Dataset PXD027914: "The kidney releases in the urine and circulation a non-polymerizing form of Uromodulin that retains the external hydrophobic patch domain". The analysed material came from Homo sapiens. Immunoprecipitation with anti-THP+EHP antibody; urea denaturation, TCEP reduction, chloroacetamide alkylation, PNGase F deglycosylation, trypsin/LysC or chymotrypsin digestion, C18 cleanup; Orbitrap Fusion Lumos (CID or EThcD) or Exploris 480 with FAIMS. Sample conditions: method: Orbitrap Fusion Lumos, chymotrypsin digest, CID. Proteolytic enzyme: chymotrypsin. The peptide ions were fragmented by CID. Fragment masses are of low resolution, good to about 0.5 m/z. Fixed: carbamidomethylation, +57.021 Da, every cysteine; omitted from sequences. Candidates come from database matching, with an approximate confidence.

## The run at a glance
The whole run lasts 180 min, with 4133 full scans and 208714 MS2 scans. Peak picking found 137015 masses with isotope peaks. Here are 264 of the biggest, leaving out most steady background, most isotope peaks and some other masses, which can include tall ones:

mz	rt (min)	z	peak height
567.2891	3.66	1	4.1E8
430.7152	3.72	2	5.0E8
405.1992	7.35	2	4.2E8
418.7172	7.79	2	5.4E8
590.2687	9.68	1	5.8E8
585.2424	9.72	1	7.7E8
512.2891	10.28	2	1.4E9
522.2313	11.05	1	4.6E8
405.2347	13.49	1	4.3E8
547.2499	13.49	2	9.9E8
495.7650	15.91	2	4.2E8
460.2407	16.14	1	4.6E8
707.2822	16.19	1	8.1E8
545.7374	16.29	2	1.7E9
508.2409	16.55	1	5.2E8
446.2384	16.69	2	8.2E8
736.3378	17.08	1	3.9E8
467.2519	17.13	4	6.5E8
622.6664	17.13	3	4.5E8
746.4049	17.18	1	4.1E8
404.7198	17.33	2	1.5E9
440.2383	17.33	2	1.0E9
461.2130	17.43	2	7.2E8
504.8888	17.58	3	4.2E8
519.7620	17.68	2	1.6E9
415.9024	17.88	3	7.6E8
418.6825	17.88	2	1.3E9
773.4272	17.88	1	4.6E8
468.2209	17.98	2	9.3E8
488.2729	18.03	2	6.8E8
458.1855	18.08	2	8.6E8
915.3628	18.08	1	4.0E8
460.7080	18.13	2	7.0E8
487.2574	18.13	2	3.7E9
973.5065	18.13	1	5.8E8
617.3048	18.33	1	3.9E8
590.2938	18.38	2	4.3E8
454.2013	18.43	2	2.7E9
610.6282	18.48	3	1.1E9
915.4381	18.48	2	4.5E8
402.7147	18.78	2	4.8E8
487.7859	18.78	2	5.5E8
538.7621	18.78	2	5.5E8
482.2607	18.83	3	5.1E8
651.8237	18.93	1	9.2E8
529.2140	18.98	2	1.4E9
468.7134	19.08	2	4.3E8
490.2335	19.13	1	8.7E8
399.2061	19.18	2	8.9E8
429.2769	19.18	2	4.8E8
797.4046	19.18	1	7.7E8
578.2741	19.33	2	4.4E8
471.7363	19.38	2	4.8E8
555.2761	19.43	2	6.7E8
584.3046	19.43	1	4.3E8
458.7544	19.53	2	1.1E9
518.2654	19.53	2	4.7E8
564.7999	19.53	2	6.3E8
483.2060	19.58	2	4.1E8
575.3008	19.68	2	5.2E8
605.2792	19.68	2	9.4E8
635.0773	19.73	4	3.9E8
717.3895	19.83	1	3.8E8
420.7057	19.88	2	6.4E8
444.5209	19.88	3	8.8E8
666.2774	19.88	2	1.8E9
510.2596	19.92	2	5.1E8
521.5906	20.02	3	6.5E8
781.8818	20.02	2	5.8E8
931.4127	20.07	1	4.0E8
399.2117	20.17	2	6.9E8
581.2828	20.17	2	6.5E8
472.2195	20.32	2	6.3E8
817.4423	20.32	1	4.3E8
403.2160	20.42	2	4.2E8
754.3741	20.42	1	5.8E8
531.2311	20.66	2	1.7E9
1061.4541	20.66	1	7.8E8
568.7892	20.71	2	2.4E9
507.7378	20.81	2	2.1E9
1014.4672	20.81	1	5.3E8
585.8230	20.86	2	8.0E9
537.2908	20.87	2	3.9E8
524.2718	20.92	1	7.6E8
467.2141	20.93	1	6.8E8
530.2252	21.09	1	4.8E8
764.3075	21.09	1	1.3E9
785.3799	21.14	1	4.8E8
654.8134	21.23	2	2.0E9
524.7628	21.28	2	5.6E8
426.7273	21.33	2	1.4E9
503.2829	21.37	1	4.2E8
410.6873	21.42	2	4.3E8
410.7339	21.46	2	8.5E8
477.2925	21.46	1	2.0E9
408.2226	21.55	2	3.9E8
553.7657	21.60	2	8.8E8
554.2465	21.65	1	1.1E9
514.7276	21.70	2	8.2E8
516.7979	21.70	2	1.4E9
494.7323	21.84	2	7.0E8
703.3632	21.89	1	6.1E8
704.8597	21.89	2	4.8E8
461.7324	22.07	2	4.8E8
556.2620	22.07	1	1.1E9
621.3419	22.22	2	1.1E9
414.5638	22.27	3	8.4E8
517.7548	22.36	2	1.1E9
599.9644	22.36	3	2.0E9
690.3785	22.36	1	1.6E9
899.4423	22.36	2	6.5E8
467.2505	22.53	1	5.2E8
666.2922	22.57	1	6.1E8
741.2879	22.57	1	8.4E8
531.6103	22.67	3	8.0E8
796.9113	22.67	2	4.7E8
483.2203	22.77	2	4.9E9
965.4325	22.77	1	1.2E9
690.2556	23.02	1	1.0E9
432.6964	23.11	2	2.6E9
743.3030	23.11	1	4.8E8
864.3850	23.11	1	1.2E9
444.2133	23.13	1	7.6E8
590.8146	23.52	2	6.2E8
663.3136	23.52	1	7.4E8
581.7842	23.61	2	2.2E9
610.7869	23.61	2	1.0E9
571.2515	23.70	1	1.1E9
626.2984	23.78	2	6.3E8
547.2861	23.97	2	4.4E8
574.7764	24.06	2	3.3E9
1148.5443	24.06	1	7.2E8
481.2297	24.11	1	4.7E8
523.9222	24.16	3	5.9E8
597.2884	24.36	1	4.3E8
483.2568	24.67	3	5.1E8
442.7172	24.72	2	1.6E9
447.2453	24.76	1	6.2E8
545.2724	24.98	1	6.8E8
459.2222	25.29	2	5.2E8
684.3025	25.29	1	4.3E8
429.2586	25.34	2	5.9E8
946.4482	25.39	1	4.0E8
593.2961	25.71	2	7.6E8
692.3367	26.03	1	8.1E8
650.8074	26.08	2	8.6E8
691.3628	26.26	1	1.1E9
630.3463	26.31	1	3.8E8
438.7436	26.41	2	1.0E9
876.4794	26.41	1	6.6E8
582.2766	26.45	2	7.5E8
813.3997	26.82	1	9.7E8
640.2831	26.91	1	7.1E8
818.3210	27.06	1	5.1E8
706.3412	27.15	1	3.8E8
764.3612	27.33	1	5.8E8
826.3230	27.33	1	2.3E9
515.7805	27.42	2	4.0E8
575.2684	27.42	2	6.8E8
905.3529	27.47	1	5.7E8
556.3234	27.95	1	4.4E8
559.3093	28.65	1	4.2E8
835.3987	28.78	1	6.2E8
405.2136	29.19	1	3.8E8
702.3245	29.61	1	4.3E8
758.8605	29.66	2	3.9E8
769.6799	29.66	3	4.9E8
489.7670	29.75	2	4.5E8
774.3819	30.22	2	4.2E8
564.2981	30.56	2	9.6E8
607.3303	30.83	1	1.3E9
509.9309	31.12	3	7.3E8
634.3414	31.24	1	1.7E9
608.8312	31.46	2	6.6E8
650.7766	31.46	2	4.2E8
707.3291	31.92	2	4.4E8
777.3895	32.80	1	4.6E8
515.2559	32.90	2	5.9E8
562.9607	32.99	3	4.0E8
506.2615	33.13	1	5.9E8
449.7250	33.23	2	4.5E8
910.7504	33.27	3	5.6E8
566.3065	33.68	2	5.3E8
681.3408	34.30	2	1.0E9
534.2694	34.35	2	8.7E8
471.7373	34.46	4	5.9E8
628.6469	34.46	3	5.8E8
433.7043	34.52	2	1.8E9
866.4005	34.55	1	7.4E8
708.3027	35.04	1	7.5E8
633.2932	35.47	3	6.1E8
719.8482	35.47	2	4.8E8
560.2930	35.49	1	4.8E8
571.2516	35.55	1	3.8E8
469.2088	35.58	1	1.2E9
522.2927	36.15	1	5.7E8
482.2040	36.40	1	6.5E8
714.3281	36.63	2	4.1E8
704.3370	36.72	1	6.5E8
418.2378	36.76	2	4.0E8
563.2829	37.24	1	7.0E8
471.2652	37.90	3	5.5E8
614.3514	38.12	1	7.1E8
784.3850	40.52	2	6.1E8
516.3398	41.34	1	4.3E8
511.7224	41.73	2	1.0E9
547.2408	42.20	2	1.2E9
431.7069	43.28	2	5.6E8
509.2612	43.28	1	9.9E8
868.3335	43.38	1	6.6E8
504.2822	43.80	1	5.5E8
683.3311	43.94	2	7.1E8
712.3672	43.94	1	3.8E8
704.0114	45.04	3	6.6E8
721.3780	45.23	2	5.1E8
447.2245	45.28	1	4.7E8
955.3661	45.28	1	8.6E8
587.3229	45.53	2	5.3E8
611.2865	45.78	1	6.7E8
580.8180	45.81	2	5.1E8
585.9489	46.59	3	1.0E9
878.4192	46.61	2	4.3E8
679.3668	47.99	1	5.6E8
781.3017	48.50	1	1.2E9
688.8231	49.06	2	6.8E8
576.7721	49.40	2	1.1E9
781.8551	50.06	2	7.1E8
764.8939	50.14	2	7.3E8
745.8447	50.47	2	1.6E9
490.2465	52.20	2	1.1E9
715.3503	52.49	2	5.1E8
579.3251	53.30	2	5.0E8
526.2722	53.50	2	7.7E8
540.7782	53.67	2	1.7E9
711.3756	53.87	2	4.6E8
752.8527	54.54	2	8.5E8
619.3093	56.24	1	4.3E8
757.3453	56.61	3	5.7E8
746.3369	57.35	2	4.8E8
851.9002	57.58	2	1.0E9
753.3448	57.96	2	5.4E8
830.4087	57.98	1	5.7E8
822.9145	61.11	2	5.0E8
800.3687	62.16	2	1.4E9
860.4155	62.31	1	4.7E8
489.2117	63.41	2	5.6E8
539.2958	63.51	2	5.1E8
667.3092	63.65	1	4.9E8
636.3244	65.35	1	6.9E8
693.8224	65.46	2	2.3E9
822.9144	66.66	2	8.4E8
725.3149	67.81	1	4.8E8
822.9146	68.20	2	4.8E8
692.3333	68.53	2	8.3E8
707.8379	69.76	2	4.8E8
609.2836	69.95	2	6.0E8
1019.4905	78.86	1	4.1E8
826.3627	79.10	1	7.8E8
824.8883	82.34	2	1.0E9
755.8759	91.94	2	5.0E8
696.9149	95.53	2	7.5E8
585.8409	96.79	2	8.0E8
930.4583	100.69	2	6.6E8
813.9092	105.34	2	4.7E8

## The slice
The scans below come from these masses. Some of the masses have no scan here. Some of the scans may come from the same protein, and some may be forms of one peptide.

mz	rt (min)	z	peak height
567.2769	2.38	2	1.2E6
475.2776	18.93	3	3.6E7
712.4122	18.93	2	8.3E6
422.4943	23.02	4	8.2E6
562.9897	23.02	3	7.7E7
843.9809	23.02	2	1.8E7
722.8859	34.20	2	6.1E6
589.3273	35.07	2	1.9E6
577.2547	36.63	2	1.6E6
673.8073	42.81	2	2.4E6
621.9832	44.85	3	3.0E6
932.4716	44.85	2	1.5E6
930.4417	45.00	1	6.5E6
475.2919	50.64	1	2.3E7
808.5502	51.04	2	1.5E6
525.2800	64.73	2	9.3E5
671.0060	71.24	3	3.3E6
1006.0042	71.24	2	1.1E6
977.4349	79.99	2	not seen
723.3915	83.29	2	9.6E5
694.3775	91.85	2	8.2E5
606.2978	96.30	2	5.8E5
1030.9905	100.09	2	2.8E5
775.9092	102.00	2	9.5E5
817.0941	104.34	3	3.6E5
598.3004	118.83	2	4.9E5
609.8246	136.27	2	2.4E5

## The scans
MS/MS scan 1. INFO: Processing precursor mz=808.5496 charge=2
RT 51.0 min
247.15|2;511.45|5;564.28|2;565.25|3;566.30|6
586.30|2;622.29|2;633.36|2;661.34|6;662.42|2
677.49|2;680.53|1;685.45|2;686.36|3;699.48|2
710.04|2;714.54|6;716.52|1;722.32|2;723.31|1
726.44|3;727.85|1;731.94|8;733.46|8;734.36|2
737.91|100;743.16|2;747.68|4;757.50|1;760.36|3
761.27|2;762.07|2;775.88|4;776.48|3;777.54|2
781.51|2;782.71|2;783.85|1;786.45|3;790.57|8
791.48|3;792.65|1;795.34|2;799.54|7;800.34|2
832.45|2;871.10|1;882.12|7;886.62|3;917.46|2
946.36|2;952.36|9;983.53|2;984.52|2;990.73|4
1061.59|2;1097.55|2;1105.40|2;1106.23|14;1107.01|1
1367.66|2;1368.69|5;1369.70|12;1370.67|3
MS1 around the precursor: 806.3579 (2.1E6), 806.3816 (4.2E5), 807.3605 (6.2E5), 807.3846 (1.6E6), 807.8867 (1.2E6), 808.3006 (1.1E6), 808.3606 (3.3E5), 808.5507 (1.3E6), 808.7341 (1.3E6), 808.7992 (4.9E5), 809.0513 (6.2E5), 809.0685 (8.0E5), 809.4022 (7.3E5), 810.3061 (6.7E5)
Rank 1: unidentified

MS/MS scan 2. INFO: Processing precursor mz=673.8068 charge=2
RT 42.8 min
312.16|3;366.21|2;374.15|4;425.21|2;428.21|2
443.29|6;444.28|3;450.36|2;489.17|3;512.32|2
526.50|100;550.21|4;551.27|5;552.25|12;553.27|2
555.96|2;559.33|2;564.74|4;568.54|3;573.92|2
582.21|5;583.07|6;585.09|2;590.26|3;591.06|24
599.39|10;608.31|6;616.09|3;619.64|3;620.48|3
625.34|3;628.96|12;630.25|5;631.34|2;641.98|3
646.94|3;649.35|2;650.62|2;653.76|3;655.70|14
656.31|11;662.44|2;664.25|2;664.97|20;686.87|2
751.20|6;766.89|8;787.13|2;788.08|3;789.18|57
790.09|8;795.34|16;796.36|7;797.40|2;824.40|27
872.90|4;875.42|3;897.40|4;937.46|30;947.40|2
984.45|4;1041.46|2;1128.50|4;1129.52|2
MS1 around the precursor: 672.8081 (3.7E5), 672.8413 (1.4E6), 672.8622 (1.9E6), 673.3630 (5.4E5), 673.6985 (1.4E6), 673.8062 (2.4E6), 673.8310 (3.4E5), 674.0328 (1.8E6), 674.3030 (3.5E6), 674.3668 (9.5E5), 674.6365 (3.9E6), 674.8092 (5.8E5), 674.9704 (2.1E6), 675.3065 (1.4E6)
Rank 1: VHEWPM[Oxidation]TSGSSL (0.99)
Source protein: Glycoprotein integral membrane protein 1 (GINM1, Q9NU53)
Explained peaks: parent-H2O(2+) at 664.97, y8 at 795.34, b4 at 552.25, b11-H2O(2+) at 599.39, b6 at 796.36, y6 at 551.27, b10 at 1128.50, b7 at 897.40, b8 at 984.45, b6 M+1 at 797.40, b4 M+1 at 553.27, b10 M+1 at 1129.52, b9 at 1041.46, b3 at 366.21, b5 at 649.35

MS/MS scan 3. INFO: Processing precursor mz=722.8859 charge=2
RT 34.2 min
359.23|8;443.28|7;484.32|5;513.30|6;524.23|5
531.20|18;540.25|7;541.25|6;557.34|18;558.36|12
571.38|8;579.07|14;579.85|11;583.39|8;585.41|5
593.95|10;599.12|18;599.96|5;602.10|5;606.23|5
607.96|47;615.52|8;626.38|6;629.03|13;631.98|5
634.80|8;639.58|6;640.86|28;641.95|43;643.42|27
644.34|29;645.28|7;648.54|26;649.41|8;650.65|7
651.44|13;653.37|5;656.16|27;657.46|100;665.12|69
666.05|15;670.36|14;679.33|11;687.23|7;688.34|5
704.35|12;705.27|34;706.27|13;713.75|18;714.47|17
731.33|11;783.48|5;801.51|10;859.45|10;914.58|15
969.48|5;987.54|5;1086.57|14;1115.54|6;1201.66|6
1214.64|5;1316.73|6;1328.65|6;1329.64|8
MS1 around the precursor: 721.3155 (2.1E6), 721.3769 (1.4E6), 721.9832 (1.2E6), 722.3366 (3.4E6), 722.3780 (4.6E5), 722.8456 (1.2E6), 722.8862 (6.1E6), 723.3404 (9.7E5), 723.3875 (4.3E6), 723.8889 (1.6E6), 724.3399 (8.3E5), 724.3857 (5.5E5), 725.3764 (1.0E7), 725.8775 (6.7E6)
Rank 1: KDDGDISKQQVVL (0.99)
Source protein: Glycoprotein integral membrane protein 1 (GINM1, Q9NU53)
Explained peaks: b12(2+) at 657.46, b11(2+) at 607.96, b6 at 644.34, b5 at 531.20, parent-H2O(2+) at 713.75, y6 at 714.47, y8 at 914.58, y10 at 1086.57, b7 at 731.33, b8 at 859.45, y7 at 801.51, b3 at 359.23, b6 M+1 at 645.28, b5-H2O at 513.30, y11 at 1201.66, y12 at 1316.73, b6-H2O at 626.38, b10 at 1115.54, b9-H2O at 969.48, y7-H2O at 783.48, b11 at 1214.64, b9 at 987.54

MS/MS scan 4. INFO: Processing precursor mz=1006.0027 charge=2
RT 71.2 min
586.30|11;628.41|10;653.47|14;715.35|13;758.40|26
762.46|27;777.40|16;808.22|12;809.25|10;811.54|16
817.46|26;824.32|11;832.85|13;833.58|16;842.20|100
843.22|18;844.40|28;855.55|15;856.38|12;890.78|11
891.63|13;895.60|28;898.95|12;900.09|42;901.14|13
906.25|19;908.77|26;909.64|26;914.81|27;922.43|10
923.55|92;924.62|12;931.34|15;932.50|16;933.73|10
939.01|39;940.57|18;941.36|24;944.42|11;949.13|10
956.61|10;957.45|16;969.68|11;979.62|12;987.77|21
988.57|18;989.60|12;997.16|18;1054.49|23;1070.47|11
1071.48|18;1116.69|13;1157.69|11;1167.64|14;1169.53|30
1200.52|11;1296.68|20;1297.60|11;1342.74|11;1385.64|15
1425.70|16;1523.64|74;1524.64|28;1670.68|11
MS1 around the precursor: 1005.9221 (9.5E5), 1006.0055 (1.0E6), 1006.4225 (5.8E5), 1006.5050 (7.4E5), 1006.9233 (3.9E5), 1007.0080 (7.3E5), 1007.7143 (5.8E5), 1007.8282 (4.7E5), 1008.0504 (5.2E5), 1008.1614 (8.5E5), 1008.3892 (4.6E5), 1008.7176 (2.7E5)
Rank 1: IVKNENLENLEEKEYF (0.99)
Source protein: Glycoprotein integral membrane protein 1 (GINM1, Q9NU53)
Explained peaks: b14(2+) at 842.20, b15(2+) or b8-NH3 at 923.55, y14(2+) at 900.09, y6 at 844.40, b9 or y8-NH3 at 1054.49, b11 at 1296.68, y8 at 1071.48, parent-H2O(2+) at 997.16, y7 at 957.45, b7 at 811.54, b12 at 1425.70, b10 at 1167.64, y5 at 715.35, y9 at 1200.52, b11 M+1 at 1297.60, y13 at 1670.68, y4 at 586.30, b8-H2O at 922.43

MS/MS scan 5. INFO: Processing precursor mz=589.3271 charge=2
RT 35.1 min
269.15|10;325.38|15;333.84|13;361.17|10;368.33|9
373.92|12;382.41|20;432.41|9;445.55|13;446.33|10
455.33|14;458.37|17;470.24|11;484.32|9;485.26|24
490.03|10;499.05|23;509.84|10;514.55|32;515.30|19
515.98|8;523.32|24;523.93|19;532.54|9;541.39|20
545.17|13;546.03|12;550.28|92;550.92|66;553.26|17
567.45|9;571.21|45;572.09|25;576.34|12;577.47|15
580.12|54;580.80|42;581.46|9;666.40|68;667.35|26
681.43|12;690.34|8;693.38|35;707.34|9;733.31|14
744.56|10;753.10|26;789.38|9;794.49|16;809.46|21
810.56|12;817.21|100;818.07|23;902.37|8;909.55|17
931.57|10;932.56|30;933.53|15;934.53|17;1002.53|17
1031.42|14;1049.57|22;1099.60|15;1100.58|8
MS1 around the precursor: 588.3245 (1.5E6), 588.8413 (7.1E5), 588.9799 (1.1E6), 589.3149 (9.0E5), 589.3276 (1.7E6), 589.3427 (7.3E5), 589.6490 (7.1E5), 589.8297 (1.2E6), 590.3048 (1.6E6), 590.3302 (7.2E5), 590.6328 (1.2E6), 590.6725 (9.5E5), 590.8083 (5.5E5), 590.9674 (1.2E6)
Rank 1: KDLKPVLDSY (0.99)
Source protein: Tumor susceptibility gene 101 protein (TSG101, Q99816)
Explained peaks: parent-H2O(2+) at 580.12, y6 at 693.38, b4 at 485.26, y9 at 1049.57, y8 at 934.53, b8 at 909.55, b7 at 794.49, b6 at 681.43, y2 at 269.15

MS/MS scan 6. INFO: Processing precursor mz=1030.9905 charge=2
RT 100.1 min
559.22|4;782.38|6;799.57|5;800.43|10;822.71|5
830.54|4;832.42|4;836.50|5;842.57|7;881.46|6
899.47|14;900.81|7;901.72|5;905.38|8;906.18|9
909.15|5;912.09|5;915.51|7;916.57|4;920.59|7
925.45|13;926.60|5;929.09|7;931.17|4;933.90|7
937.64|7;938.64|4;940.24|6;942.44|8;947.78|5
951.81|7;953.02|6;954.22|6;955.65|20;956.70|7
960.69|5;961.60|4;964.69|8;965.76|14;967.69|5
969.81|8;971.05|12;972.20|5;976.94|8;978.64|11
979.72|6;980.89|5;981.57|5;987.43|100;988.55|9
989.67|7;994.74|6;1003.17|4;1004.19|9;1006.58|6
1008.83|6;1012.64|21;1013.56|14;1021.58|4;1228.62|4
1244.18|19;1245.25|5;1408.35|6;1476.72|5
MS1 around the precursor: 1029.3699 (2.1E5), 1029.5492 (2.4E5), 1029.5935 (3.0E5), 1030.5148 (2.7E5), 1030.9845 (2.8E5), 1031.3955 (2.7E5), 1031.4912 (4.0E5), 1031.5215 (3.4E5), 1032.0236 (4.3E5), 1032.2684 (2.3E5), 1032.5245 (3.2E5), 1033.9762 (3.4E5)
Rank 1: unknown

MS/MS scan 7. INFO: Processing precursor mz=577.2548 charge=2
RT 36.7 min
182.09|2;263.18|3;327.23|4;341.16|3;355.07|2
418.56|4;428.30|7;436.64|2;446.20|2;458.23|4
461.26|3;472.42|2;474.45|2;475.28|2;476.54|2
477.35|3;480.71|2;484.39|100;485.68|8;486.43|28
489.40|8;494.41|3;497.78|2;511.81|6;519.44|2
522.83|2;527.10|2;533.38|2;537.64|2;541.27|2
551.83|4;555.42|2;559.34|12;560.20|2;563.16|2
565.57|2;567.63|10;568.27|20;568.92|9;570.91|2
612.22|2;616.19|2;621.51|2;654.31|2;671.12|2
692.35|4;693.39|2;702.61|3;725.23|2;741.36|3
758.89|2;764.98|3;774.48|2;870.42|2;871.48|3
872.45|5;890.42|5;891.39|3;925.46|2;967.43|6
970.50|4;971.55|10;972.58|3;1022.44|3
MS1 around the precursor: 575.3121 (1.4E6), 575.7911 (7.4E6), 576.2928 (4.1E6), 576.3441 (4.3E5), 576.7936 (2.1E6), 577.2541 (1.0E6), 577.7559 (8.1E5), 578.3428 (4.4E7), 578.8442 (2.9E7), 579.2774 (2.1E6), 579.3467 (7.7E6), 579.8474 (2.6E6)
Rank 1: DAPEEEDHVL (0.99)
Source protein: Protein disulfide-isomerase (P4HB, P07237)
Explained peaks: y8(2+) at 484.39, parent-H2O(2+) at 568.27, y8 at 967.43, y6 at 741.36, b9 at 1022.44, y7 at 870.42

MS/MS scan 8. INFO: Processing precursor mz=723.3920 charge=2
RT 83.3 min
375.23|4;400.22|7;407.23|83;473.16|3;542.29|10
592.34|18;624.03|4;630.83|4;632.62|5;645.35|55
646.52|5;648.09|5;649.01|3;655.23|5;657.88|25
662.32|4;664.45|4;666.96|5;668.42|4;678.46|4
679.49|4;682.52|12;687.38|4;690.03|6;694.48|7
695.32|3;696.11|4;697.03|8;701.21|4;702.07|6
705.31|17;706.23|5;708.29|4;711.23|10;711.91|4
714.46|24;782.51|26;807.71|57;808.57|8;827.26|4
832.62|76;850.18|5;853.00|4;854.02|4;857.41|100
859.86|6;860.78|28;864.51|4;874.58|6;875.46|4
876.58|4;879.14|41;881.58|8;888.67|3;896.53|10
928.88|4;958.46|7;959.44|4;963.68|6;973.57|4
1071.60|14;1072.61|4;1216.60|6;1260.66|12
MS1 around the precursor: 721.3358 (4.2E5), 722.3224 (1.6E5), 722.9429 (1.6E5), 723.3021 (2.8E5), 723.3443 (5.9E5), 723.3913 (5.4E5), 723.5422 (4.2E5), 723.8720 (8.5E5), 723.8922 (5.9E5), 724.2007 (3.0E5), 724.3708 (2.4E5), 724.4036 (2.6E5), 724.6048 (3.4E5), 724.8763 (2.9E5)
Rank 1: none found

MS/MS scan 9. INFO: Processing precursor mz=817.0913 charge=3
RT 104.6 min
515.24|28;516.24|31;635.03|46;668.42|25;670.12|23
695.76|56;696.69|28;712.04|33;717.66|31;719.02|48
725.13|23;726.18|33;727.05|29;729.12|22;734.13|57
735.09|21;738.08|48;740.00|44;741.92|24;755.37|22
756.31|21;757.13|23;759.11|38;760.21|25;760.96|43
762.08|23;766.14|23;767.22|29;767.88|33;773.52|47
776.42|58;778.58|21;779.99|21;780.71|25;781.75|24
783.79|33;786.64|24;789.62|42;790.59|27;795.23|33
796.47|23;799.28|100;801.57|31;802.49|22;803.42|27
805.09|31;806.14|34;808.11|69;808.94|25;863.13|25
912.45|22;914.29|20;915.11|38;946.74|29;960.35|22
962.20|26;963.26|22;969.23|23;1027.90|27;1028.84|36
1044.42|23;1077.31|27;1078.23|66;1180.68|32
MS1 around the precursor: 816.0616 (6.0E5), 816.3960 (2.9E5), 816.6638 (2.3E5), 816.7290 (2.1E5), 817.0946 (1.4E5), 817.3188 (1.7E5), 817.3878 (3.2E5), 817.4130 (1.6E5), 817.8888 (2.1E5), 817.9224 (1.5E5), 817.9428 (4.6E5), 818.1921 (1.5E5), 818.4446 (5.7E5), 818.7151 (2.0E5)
Rank 1: unknown

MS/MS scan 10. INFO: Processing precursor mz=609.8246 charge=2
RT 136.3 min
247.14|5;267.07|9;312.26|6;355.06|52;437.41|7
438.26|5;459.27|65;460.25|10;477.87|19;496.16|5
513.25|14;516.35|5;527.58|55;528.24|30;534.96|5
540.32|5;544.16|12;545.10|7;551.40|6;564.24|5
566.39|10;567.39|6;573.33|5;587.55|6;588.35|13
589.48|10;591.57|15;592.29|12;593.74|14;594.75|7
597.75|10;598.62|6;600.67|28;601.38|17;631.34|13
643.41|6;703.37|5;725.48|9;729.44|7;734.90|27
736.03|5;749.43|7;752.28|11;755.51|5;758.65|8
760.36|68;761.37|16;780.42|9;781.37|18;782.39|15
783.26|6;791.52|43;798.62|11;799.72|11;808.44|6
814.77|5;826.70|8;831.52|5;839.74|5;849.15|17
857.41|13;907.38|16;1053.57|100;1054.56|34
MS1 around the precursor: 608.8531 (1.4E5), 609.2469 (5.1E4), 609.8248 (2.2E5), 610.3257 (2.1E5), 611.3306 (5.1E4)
Rank 1: IVVFGDEPPVF (0.99)
Source protein: Tumor susceptibility gene 101 protein (TSG101, Q99816)
Explained peaks: b10 at 1053.57, y7 at 760.36, y4 or b4 at 459.27, b10 M+1 at 1054.56, parent-H2O(2+) at 600.67, y7 M+1 at 761.37, y8 at 907.38, y5 at 588.35, b6 at 631.34, b8 at 857.41, b3 at 312.26, y6 at 703.37, y2-H2O at 247.14, b5 at 516.35

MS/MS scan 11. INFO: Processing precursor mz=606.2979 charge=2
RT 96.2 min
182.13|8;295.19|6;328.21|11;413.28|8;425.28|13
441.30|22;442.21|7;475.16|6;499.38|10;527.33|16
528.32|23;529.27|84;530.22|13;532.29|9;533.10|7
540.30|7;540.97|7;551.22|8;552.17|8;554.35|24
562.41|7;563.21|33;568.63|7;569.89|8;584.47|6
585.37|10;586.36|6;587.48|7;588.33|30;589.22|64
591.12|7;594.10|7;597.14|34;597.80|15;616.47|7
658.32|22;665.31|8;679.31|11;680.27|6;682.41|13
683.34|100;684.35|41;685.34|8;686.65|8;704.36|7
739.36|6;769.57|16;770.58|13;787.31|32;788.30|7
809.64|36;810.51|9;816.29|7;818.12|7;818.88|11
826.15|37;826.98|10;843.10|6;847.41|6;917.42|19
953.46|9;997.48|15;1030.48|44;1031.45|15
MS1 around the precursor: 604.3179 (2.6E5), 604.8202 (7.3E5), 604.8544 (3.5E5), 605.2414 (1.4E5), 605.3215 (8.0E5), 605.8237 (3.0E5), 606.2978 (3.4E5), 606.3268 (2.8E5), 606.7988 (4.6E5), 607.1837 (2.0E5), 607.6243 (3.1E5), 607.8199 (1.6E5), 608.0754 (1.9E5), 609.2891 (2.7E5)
Rank 1: TLPLEESM[Oxidation]LY (0.99)
Source protein: Glycoprotein integral membrane protein 1 (GINM1, Q9NU53)
Explained peaks: b6 at 683.34, y4 at 529.27, b9 at 1030.48, b6 M+1 at 684.35, parent-H2O(2+) at 597.14, y6 at 787.31, b5 at 554.35, y5 at 658.32, b8 at 917.42, y8 at 997.48, b9 M+1 at 1031.45, y4 M+1 at 530.22, b4 at 425.28, b6-H2O at 665.31, y1 at 182.13, y6 M+1 at 788.30, y3 at 442.21, y2 at 295.19

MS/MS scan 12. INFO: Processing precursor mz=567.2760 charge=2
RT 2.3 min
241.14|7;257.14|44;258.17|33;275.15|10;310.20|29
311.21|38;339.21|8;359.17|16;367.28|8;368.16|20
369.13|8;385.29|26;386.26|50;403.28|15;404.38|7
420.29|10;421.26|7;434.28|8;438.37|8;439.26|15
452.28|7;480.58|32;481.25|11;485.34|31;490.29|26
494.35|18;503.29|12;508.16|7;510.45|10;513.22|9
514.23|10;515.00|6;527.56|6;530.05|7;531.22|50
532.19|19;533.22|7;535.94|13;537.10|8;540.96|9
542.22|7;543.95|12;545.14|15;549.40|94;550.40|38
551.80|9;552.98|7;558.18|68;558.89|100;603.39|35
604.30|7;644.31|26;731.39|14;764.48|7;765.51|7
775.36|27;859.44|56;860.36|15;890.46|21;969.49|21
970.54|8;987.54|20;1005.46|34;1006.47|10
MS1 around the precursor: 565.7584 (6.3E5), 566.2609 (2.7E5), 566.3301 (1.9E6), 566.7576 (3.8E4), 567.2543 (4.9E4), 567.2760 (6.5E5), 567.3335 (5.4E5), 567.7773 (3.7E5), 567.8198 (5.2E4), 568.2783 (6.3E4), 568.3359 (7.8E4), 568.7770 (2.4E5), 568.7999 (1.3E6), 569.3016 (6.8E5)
Relative to scan 3, this peptide measures about 311.22 Da lighter. Shared peaks include scan 3's b3, b5, b6, b7, b8 and b9. Moved by the same mass: that scan's y6 to 403.28 (y3 here), y7 to 490.29 (y4 here), y8 to 603.39 (y5 here), y10 to 775.36 (y7 here), y11 to 890.46 (y8 here).
Rank 1: KDDGDISKQQ (0.99)
Source protein: Glycoprotein integral membrane protein 1 (GINM1, Q9NU53)
Explained peaks: parent-H2O(2+) at 558.18, b8 at 859.44, y3-NH3 at 386.26, b5 at 531.22, y2-H2O at 257.14, y5 at 603.39, y9 at 1005.46, y7 at 775.36, y4 at 490.29, y3-H2O at 385.29, b6 at 644.31, y8 at 890.46, b9-H2O at 969.49, b9 at 987.54, b5 M+1 at 532.19, b9(2+) or y9-H2O(2+) at 494.35, b3 at 359.17, b8 M+1 at 860.36, y3 at 403.28, b7 at 731.39, y9 M+1 at 1006.47, b5-NH3 at 514.23, y2 at 275.15, b5-H2O at 513.22, b9-H2O M+1 at 970.54, y5 M+1 at 604.30

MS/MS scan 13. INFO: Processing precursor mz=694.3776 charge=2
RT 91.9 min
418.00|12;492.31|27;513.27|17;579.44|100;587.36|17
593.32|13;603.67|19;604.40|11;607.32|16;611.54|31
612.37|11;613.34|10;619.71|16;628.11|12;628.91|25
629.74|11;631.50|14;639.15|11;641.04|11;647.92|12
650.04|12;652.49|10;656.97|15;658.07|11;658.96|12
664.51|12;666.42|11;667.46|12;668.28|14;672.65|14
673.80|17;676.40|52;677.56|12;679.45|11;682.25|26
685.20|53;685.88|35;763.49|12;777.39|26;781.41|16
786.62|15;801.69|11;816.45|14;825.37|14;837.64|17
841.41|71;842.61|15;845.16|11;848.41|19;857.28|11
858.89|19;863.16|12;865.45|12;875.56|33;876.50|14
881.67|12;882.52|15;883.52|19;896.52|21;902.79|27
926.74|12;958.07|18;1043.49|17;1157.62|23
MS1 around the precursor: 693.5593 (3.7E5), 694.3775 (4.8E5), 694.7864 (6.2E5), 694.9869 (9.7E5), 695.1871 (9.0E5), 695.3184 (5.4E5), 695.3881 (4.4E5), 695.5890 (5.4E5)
Rank 1: TEPVIAGLDPKTF (0.99)
Source protein: Proteasome subunit beta type-3 (PSMB3, P49720)
Explained peaks: y11(2+) at 579.44, parent-H2O(2+) at 685.20, y4 at 492.31, y7 at 777.39, y11 at 1157.62, b9 at 896.52, y8 at 848.41, b8 at 781.41, y5 at 607.32, b7 at 668.28, b6-H2O at 593.32, b8-H2O at 763.49

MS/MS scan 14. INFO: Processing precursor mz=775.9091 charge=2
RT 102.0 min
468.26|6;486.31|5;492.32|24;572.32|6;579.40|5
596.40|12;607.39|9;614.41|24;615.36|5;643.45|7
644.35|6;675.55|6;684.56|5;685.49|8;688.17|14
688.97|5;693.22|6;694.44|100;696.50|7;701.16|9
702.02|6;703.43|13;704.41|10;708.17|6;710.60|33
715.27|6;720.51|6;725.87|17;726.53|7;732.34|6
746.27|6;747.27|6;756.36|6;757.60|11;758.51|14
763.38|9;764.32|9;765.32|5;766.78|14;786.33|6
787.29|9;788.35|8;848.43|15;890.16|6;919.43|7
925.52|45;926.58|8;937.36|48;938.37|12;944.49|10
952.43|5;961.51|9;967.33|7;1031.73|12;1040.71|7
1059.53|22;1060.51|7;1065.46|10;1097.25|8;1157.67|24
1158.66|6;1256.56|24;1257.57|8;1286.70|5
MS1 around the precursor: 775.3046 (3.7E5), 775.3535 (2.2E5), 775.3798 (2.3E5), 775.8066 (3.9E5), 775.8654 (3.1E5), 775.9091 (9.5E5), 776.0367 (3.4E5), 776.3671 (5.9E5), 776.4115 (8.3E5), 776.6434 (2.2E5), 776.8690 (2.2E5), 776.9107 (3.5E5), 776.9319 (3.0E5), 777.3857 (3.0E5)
Compared with scan 13, the neutral mass is about 163.06 Da heavier. Shared peaks include that scan's y4, y5, y8, y11 and y11(2+). Shifted by that mass: that scan's b8 to 944.49 (b9 here), b9 to 1059.53 (b10 here).
Rank 1: YTEPVIAGLDPKTF (0.99)
Source protein: Proteasome subunit beta type-3 (PSMB3, P49720)
Explained peaks: y13(2+) at 694.44, y11 at 1157.67, y4 at 492.32, b10 at 1059.53, y8 at 848.43, parent-H2O(2+) at 766.78, b6 at 703.43, b9 at 944.49, y5 at 607.39, y9 at 961.51, y13-H2O(2+) or b6-H2O at 685.49, b10 M+1 at 1060.51, y11 M+1 at 1158.66, b7-H2O at 756.36, b5-H2O at 572.32, y6 at 720.51, y12 at 1286.70, y11(2+) at 579.40

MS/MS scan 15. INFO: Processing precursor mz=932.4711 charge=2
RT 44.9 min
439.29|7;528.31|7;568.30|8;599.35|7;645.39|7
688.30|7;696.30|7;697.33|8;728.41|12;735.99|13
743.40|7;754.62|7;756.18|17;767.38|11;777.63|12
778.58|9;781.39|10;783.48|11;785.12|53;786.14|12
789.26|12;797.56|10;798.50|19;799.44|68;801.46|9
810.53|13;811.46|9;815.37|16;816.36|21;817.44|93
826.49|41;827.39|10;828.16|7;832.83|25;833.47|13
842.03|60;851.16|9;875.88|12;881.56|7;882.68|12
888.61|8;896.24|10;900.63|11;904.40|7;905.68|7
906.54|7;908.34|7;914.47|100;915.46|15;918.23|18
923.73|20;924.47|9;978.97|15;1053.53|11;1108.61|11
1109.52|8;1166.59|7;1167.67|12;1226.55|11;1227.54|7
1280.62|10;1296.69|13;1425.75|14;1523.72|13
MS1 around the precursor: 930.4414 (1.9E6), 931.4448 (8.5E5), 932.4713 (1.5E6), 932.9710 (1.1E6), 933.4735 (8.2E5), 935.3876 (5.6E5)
Compared with scan 4, this peptide measures about 147.06 Da lighter. Shared peaks include that scan's b10, b11, b12 and b14(2+). Shifted by that mass: scan 4's y4 to 439.29 (y3 here), y5 to 568.30 (y4 here), y6 to 697.33 (y5 here), y7 to 810.53 (y6 here), y8 to 924.47 (y7 here).
Rank 1: IVKNENLENLEEKEY (0.99)
Source protein: Glycoprotein integral membrane protein 1 (GINM1, Q9NU53)
Explained peaks: y13-H2O(2+) at 817.44, b14(2+) at 842.03, y13(2+) at 826.49, parent-H2O(2+) at 923.73, b12 at 1425.75, b11 at 1296.69, y12 at 1523.72, y6 at 810.53, y14(2+) at 875.88, b10 at 1167.67, b13(2+) at 777.63, y8 at 1053.53, y10 at 1280.62, y7 at 924.47, y5 at 697.33, y4 at 568.30, y9 at 1166.59, y11-H2O(2+) at 696.30, y3 at 439.29

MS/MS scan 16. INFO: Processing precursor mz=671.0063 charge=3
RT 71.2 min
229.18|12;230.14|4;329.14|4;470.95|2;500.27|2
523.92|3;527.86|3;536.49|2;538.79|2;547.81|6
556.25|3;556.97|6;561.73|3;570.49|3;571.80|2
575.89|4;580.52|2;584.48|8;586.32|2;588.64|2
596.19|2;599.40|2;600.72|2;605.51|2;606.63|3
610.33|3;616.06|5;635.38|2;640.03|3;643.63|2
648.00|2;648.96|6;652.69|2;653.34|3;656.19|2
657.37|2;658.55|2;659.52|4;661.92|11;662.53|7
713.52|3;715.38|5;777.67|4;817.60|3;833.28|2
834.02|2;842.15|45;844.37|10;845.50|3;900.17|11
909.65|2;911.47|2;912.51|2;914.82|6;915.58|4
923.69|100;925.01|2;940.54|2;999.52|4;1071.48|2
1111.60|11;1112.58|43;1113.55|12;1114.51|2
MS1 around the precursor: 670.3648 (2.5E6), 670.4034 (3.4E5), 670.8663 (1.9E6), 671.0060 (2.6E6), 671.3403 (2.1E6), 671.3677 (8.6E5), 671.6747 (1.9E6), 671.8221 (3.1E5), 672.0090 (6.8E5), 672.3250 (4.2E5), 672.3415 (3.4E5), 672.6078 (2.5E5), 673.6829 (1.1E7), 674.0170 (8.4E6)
The same neutral mass as scan 4, in a different charge state and at about the same time. The peaks in common include scan 4's b14(2+), y4, y5, y6, y8 and y14(2+).
Rank 1: IVKNENLENLEEKEYF (0.99)
Source protein: Glycoprotein integral membrane protein 1 (GINM1, Q9NU53)
Explained peaks: b15(2+) at 923.69, b14(2+) at 842.15, y14(2+) at 900.17, y6 at 844.37, b10(2+) or b5 at 584.48, y5 at 715.38, b13(2+) at 777.67, y2 at 329.14, y6 M+1 at 845.50, b12(2+) at 713.52, y8 at 1071.48, y4 at 586.32, y8(2+) at 536.49, b8(2+) at 470.95

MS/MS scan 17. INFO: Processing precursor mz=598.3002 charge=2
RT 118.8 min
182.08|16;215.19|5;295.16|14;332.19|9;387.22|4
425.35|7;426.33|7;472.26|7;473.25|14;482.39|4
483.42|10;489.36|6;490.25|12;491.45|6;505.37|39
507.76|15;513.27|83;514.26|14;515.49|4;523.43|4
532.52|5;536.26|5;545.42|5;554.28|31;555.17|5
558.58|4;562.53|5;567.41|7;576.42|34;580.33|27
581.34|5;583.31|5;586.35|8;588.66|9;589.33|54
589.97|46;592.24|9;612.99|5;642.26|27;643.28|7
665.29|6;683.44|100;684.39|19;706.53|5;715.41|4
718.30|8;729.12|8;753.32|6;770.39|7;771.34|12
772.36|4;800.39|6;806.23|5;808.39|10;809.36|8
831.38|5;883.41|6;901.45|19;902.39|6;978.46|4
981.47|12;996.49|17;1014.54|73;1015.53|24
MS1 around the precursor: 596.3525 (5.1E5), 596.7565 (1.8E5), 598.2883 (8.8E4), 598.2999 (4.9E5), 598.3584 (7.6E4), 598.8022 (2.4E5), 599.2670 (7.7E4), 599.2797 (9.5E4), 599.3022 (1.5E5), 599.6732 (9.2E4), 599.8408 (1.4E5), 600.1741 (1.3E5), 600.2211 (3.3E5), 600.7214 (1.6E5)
Against scan 11, the neutral mass is about 16.00 Da lighter. Shared peaks include that scan's b4, b5, b6, y1 and y2. Shifted by that mass: scan 11's b8 to 901.45, b9 to 1014.54, y3 to 426.33, y4 to 513.27, y5 to 642.26.
Rank 1: TLPLEESMLY (0.99)
Source protein: Glycoprotein integral membrane protein 1 (GINM1, Q9NU53)
Explained peaks: b6 at 683.44, y4 at 513.27, b9 at 1014.54, parent-H2O(2+) at 589.33, b5 at 554.28, y5 at 642.26, b9 M+1 at 1015.53, b8 at 901.45, b6 M+1 at 684.39, b9-H2O at 996.49, y1 at 182.08, y2 at 295.16, y4 M+1 at 514.26, y6 at 771.34, y8 at 981.47, b7 at 770.39, y3 at 426.33, y5 M+1 at 643.28, b4 at 425.35, y6-H2O at 753.32, b6-H2O at 665.29, b8 M+1 at 902.39, b8-H2O at 883.41, b5 M+1 at 555.17, b5-H2O at 536.26, b2 at 215.19, y6 M+1 at 772.36

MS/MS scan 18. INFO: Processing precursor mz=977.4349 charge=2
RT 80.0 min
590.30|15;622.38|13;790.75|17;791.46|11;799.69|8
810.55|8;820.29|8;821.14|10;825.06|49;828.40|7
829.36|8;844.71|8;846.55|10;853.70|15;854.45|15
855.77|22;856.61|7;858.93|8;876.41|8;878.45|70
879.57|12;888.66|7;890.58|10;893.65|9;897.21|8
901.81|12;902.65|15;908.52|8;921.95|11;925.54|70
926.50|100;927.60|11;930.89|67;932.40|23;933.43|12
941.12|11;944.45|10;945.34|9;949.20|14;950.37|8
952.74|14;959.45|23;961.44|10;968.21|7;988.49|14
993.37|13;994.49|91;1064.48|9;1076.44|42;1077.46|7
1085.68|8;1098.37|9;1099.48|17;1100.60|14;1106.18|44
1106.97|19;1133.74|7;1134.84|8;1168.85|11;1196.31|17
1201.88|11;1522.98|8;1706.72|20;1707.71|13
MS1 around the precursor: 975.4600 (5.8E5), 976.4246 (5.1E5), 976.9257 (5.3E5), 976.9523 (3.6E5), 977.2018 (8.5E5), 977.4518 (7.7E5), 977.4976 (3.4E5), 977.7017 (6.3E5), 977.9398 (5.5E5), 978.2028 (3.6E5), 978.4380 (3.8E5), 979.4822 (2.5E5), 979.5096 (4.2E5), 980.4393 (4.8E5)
Rank 1: ALQFGEEDADPGAM[Oxidation]SRPF (0.85)
Source protein: Proteasome subunit alpha type-5 (PSMA5, P28066)
Explained peaks: y8 at 878.45, b10 at 1076.44, y11(2+) at 590.30, y9 at 993.37, y8 M+1 at 879.57, b16(2+) at 846.55, b9 at 961.44, b9-NH3 at 944.45, b8 at 890.58, y10 at 1064.48, b10 M+1 at 1077.46

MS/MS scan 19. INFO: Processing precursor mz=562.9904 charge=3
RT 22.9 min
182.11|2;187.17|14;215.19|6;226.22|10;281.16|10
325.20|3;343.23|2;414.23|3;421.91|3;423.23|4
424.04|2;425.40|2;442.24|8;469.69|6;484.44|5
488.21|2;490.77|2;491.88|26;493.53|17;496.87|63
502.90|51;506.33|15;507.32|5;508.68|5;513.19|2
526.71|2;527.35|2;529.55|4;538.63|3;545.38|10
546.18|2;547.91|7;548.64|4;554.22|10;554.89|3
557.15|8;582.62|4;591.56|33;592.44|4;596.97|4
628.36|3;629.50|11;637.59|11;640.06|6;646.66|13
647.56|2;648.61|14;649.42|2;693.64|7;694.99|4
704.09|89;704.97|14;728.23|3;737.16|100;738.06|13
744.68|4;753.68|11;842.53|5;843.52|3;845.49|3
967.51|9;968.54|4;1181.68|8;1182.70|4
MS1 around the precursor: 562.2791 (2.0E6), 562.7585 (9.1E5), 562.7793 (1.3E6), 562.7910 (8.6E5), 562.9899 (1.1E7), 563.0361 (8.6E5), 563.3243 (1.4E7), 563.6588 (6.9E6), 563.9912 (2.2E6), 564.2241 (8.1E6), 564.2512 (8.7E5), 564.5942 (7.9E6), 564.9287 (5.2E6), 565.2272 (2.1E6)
Rank 1: TISKARGQPLEPKVY (0.99)
Explained peaks: y13(2+) at 737.16, b13(2+) at 704.09, b14(3+) at 502.90, b11(2+) at 591.56, y13(3+) at 491.88, y4 at 506.33, a2 at 187.17, b14(2+) at 753.68, y11(2+) at 629.50, y2 at 281.16, parent-H2O(3+) at 557.15, b11 at 1181.68, y12(2+) at 693.64, b2 at 215.19, b12(2+) at 640.06, y4 M+1 at 507.32, b8 at 842.53, y7(2+) at 423.23, b11 M+1 at 1182.70, y7 at 845.49, b8(2+) at 421.91, b8 M+1 at 843.52, y1 at 182.11

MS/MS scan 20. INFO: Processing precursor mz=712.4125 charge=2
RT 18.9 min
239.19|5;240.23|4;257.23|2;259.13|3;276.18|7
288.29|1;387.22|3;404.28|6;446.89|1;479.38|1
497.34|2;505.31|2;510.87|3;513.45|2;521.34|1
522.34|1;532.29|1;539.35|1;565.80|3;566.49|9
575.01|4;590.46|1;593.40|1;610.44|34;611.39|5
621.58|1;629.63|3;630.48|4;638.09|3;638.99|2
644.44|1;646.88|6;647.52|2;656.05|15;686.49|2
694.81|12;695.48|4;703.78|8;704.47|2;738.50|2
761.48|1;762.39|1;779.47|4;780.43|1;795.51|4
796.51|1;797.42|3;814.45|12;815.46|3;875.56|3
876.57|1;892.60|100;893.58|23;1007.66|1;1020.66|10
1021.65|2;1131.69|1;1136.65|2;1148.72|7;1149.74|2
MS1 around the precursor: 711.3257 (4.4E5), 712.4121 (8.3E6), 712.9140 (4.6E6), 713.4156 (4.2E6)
Rank 1: FQQKPGQPPKRL (0.99)
Explained peaks: y8 at 892.60, y5 at 610.44, y8 M+1 at 893.58, b7 at 814.45, y9 at 1020.66, y10 at 1148.72, b2 at 276.18, b3 at 404.28, y7 at 795.51, y10(2+) at 575.01, y9(2+) at 510.87, y8-NH3 at 875.56, b7-NH3 at 797.42, b7 M+1 at 815.46, b2-NH3 at 259.13, b3-NH3 at 387.22, b6 at 686.49, y9 M+1 at 1021.65, y4 at 513.45, b10 at 1136.65, y10 M+1 at 1149.74, y8-NH3 M+1 at 876.57

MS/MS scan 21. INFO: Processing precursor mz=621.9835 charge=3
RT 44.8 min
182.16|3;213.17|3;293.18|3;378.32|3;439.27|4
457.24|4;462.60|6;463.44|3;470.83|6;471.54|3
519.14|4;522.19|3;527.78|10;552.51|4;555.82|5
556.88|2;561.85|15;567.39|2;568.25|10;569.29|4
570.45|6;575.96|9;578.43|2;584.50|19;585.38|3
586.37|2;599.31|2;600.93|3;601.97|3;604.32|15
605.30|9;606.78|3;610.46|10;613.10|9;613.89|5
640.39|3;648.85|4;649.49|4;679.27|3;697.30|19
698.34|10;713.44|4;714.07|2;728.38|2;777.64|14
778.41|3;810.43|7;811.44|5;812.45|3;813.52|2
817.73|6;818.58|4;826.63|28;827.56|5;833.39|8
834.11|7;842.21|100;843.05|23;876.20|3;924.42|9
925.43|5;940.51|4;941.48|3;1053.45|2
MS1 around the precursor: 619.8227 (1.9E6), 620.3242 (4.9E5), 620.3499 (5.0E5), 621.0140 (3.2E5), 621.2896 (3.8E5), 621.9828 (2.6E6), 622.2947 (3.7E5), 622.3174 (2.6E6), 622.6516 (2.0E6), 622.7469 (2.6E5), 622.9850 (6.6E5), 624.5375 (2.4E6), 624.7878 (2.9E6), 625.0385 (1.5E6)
Same neutral mass as scan 15, in a different charge state and at about the same time. Shared peaks include scan 15's b14(2+), y3, y4, y5, y6, y7, y8 and y13(2+).
Rank 1: IVKNENLENLEEKEY (0.99)
Source protein: Glycoprotein integral membrane protein 1 (GINM1, Q9NU53)
Explained peaks: b14(2+) at 842.21, y13(2+) at 826.63, b10(2+) or y14(3+) at 584.50, y5 at 697.30, b14(3+) at 561.85, b13(2+) at 777.64, y4 at 568.25, y7 at 924.42, y6 at 810.43, b8(2+) at 470.83, y7 M+1 at 925.43, b8 at 940.51, y3 at 439.27, b12(2+) at 713.44, b11(2+) at 648.85, y4 M+1 at 569.29, y1 at 182.16, y5-H2O at 679.27, b8 M+1 at 941.48, b2 at 213.17, y8 at 1053.45

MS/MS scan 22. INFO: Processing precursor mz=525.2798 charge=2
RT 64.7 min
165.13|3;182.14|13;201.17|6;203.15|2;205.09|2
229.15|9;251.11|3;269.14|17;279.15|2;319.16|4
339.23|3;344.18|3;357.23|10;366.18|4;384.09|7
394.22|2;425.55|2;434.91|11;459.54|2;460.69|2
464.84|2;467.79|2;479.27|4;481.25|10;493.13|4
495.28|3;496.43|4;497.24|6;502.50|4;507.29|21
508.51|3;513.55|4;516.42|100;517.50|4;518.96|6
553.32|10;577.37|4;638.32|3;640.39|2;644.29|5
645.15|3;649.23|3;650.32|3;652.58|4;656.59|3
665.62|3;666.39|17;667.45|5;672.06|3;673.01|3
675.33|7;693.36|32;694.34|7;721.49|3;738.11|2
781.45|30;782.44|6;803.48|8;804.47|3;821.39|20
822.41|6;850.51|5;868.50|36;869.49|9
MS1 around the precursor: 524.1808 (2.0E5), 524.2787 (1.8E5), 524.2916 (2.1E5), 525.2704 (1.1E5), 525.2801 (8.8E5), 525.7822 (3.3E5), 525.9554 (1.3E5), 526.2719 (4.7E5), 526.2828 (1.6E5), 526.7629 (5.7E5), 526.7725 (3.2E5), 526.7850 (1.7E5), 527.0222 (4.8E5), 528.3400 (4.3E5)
Relative to scan 5, this peptide measures about 128.09 Da lighter. Recurring here: that scan's y2 and y6. Moved by the same mass: scan 5's b4 to 357.23 (b3 here), b6 to 553.32 (b5 here), b7 to 666.39 (b6 here), b8 to 781.45 (b7 here).
Rank 1: DLKPVLDSY (0.99)
Source protein: Tumor susceptibility gene 101 protein (TSG101, Q99816)
Explained peaks: parent-H2O(2+) at 516.42, b8 at 868.50, y6 at 693.36, b7 at 781.45, y7 at 821.39, y2 at 269.14, b6 at 666.39, y1 at 182.14, b8(2+) at 434.91, b3 at 357.23, b5 at 553.32, b8 M+1 at 869.49, b2 at 229.15, y7-H2O at 803.48, y6 M+1 at 694.34, y3 at 384.09, y6-H2O at 675.33, a2 at 201.17, y4 at 497.24, y7 M+1 at 822.41, b7 M+1 at 782.44, b6 M+1 at 667.45, b8-H2O at 850.51, y4-H2O at 479.27, y3-H2O at 366.18, b3-H2O at 339.23, y2-H2O at 251.11

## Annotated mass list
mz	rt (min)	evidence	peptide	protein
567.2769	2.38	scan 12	KDDGDISKQQ	GINM1
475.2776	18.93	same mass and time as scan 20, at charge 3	FQQKPGQPPKRL	-
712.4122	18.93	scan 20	FQQKPGQPPKRL	-
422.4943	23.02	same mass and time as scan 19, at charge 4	TISKARGQPLEPKVY	-
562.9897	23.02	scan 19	TISKARGQPLEPKVY	-
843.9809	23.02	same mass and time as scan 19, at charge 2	TISKARGQPLEPKVY	-
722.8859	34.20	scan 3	KDDGDISKQQVVL	GINM1
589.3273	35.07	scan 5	KDLKPVLDSY	TSG101
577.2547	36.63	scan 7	DAPEEEDHVL	P4HB
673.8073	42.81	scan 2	VHEWPM[Oxidation]TSGSSL	GINM1
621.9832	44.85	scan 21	IVKNENLENLEEKEY	GINM1
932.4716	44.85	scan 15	IVKNENLENLEEKEY	GINM1
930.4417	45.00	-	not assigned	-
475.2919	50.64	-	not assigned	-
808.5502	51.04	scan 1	not assigned	-
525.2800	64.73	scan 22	DLKPVLDSY	TSG101
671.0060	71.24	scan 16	IVKNENLENLEEKEYF	GINM1
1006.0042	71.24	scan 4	IVKNENLENLEEKEYF	GINM1
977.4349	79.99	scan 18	ALQFGEEDADPGAM[Oxidation]SRPF	PSMA5
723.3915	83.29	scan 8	not assigned	-
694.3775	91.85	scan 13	TEPVIAGLDPKTF	PSMB3
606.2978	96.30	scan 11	TLPLEESM[Oxidation]LY	GINM1
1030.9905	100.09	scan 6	not assigned	-
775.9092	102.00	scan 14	YTEPVIAGLDPKTF	PSMB3
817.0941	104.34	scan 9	not assigned	-
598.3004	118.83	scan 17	TLPLEESMLY	GINM1
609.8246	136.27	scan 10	IVVFGDEPPVF	TSG101

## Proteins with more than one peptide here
- Scans 2, 3, 4, 11, 12, 15, 16, 17 and 21: 6 peptides of Glycoprotein integral membrane protein 1 (GINM1, Q9NU53). These scans cover residues 51-63, 92-107, 116-127 and 168-177 of its 330 residues.
- Scans 5, 10 and 22: 3 peptides of Tumor susceptibility gene 101 protein (TSG101, Q99816). These scans cover residues 33-42 and 132-142 of its 390 residues.
- Scans 13 and 14: 2 peptides of Proteasome subunit beta type-3 (PSMB3, P49720). These scans cover residues 104-117 of its 205 residues.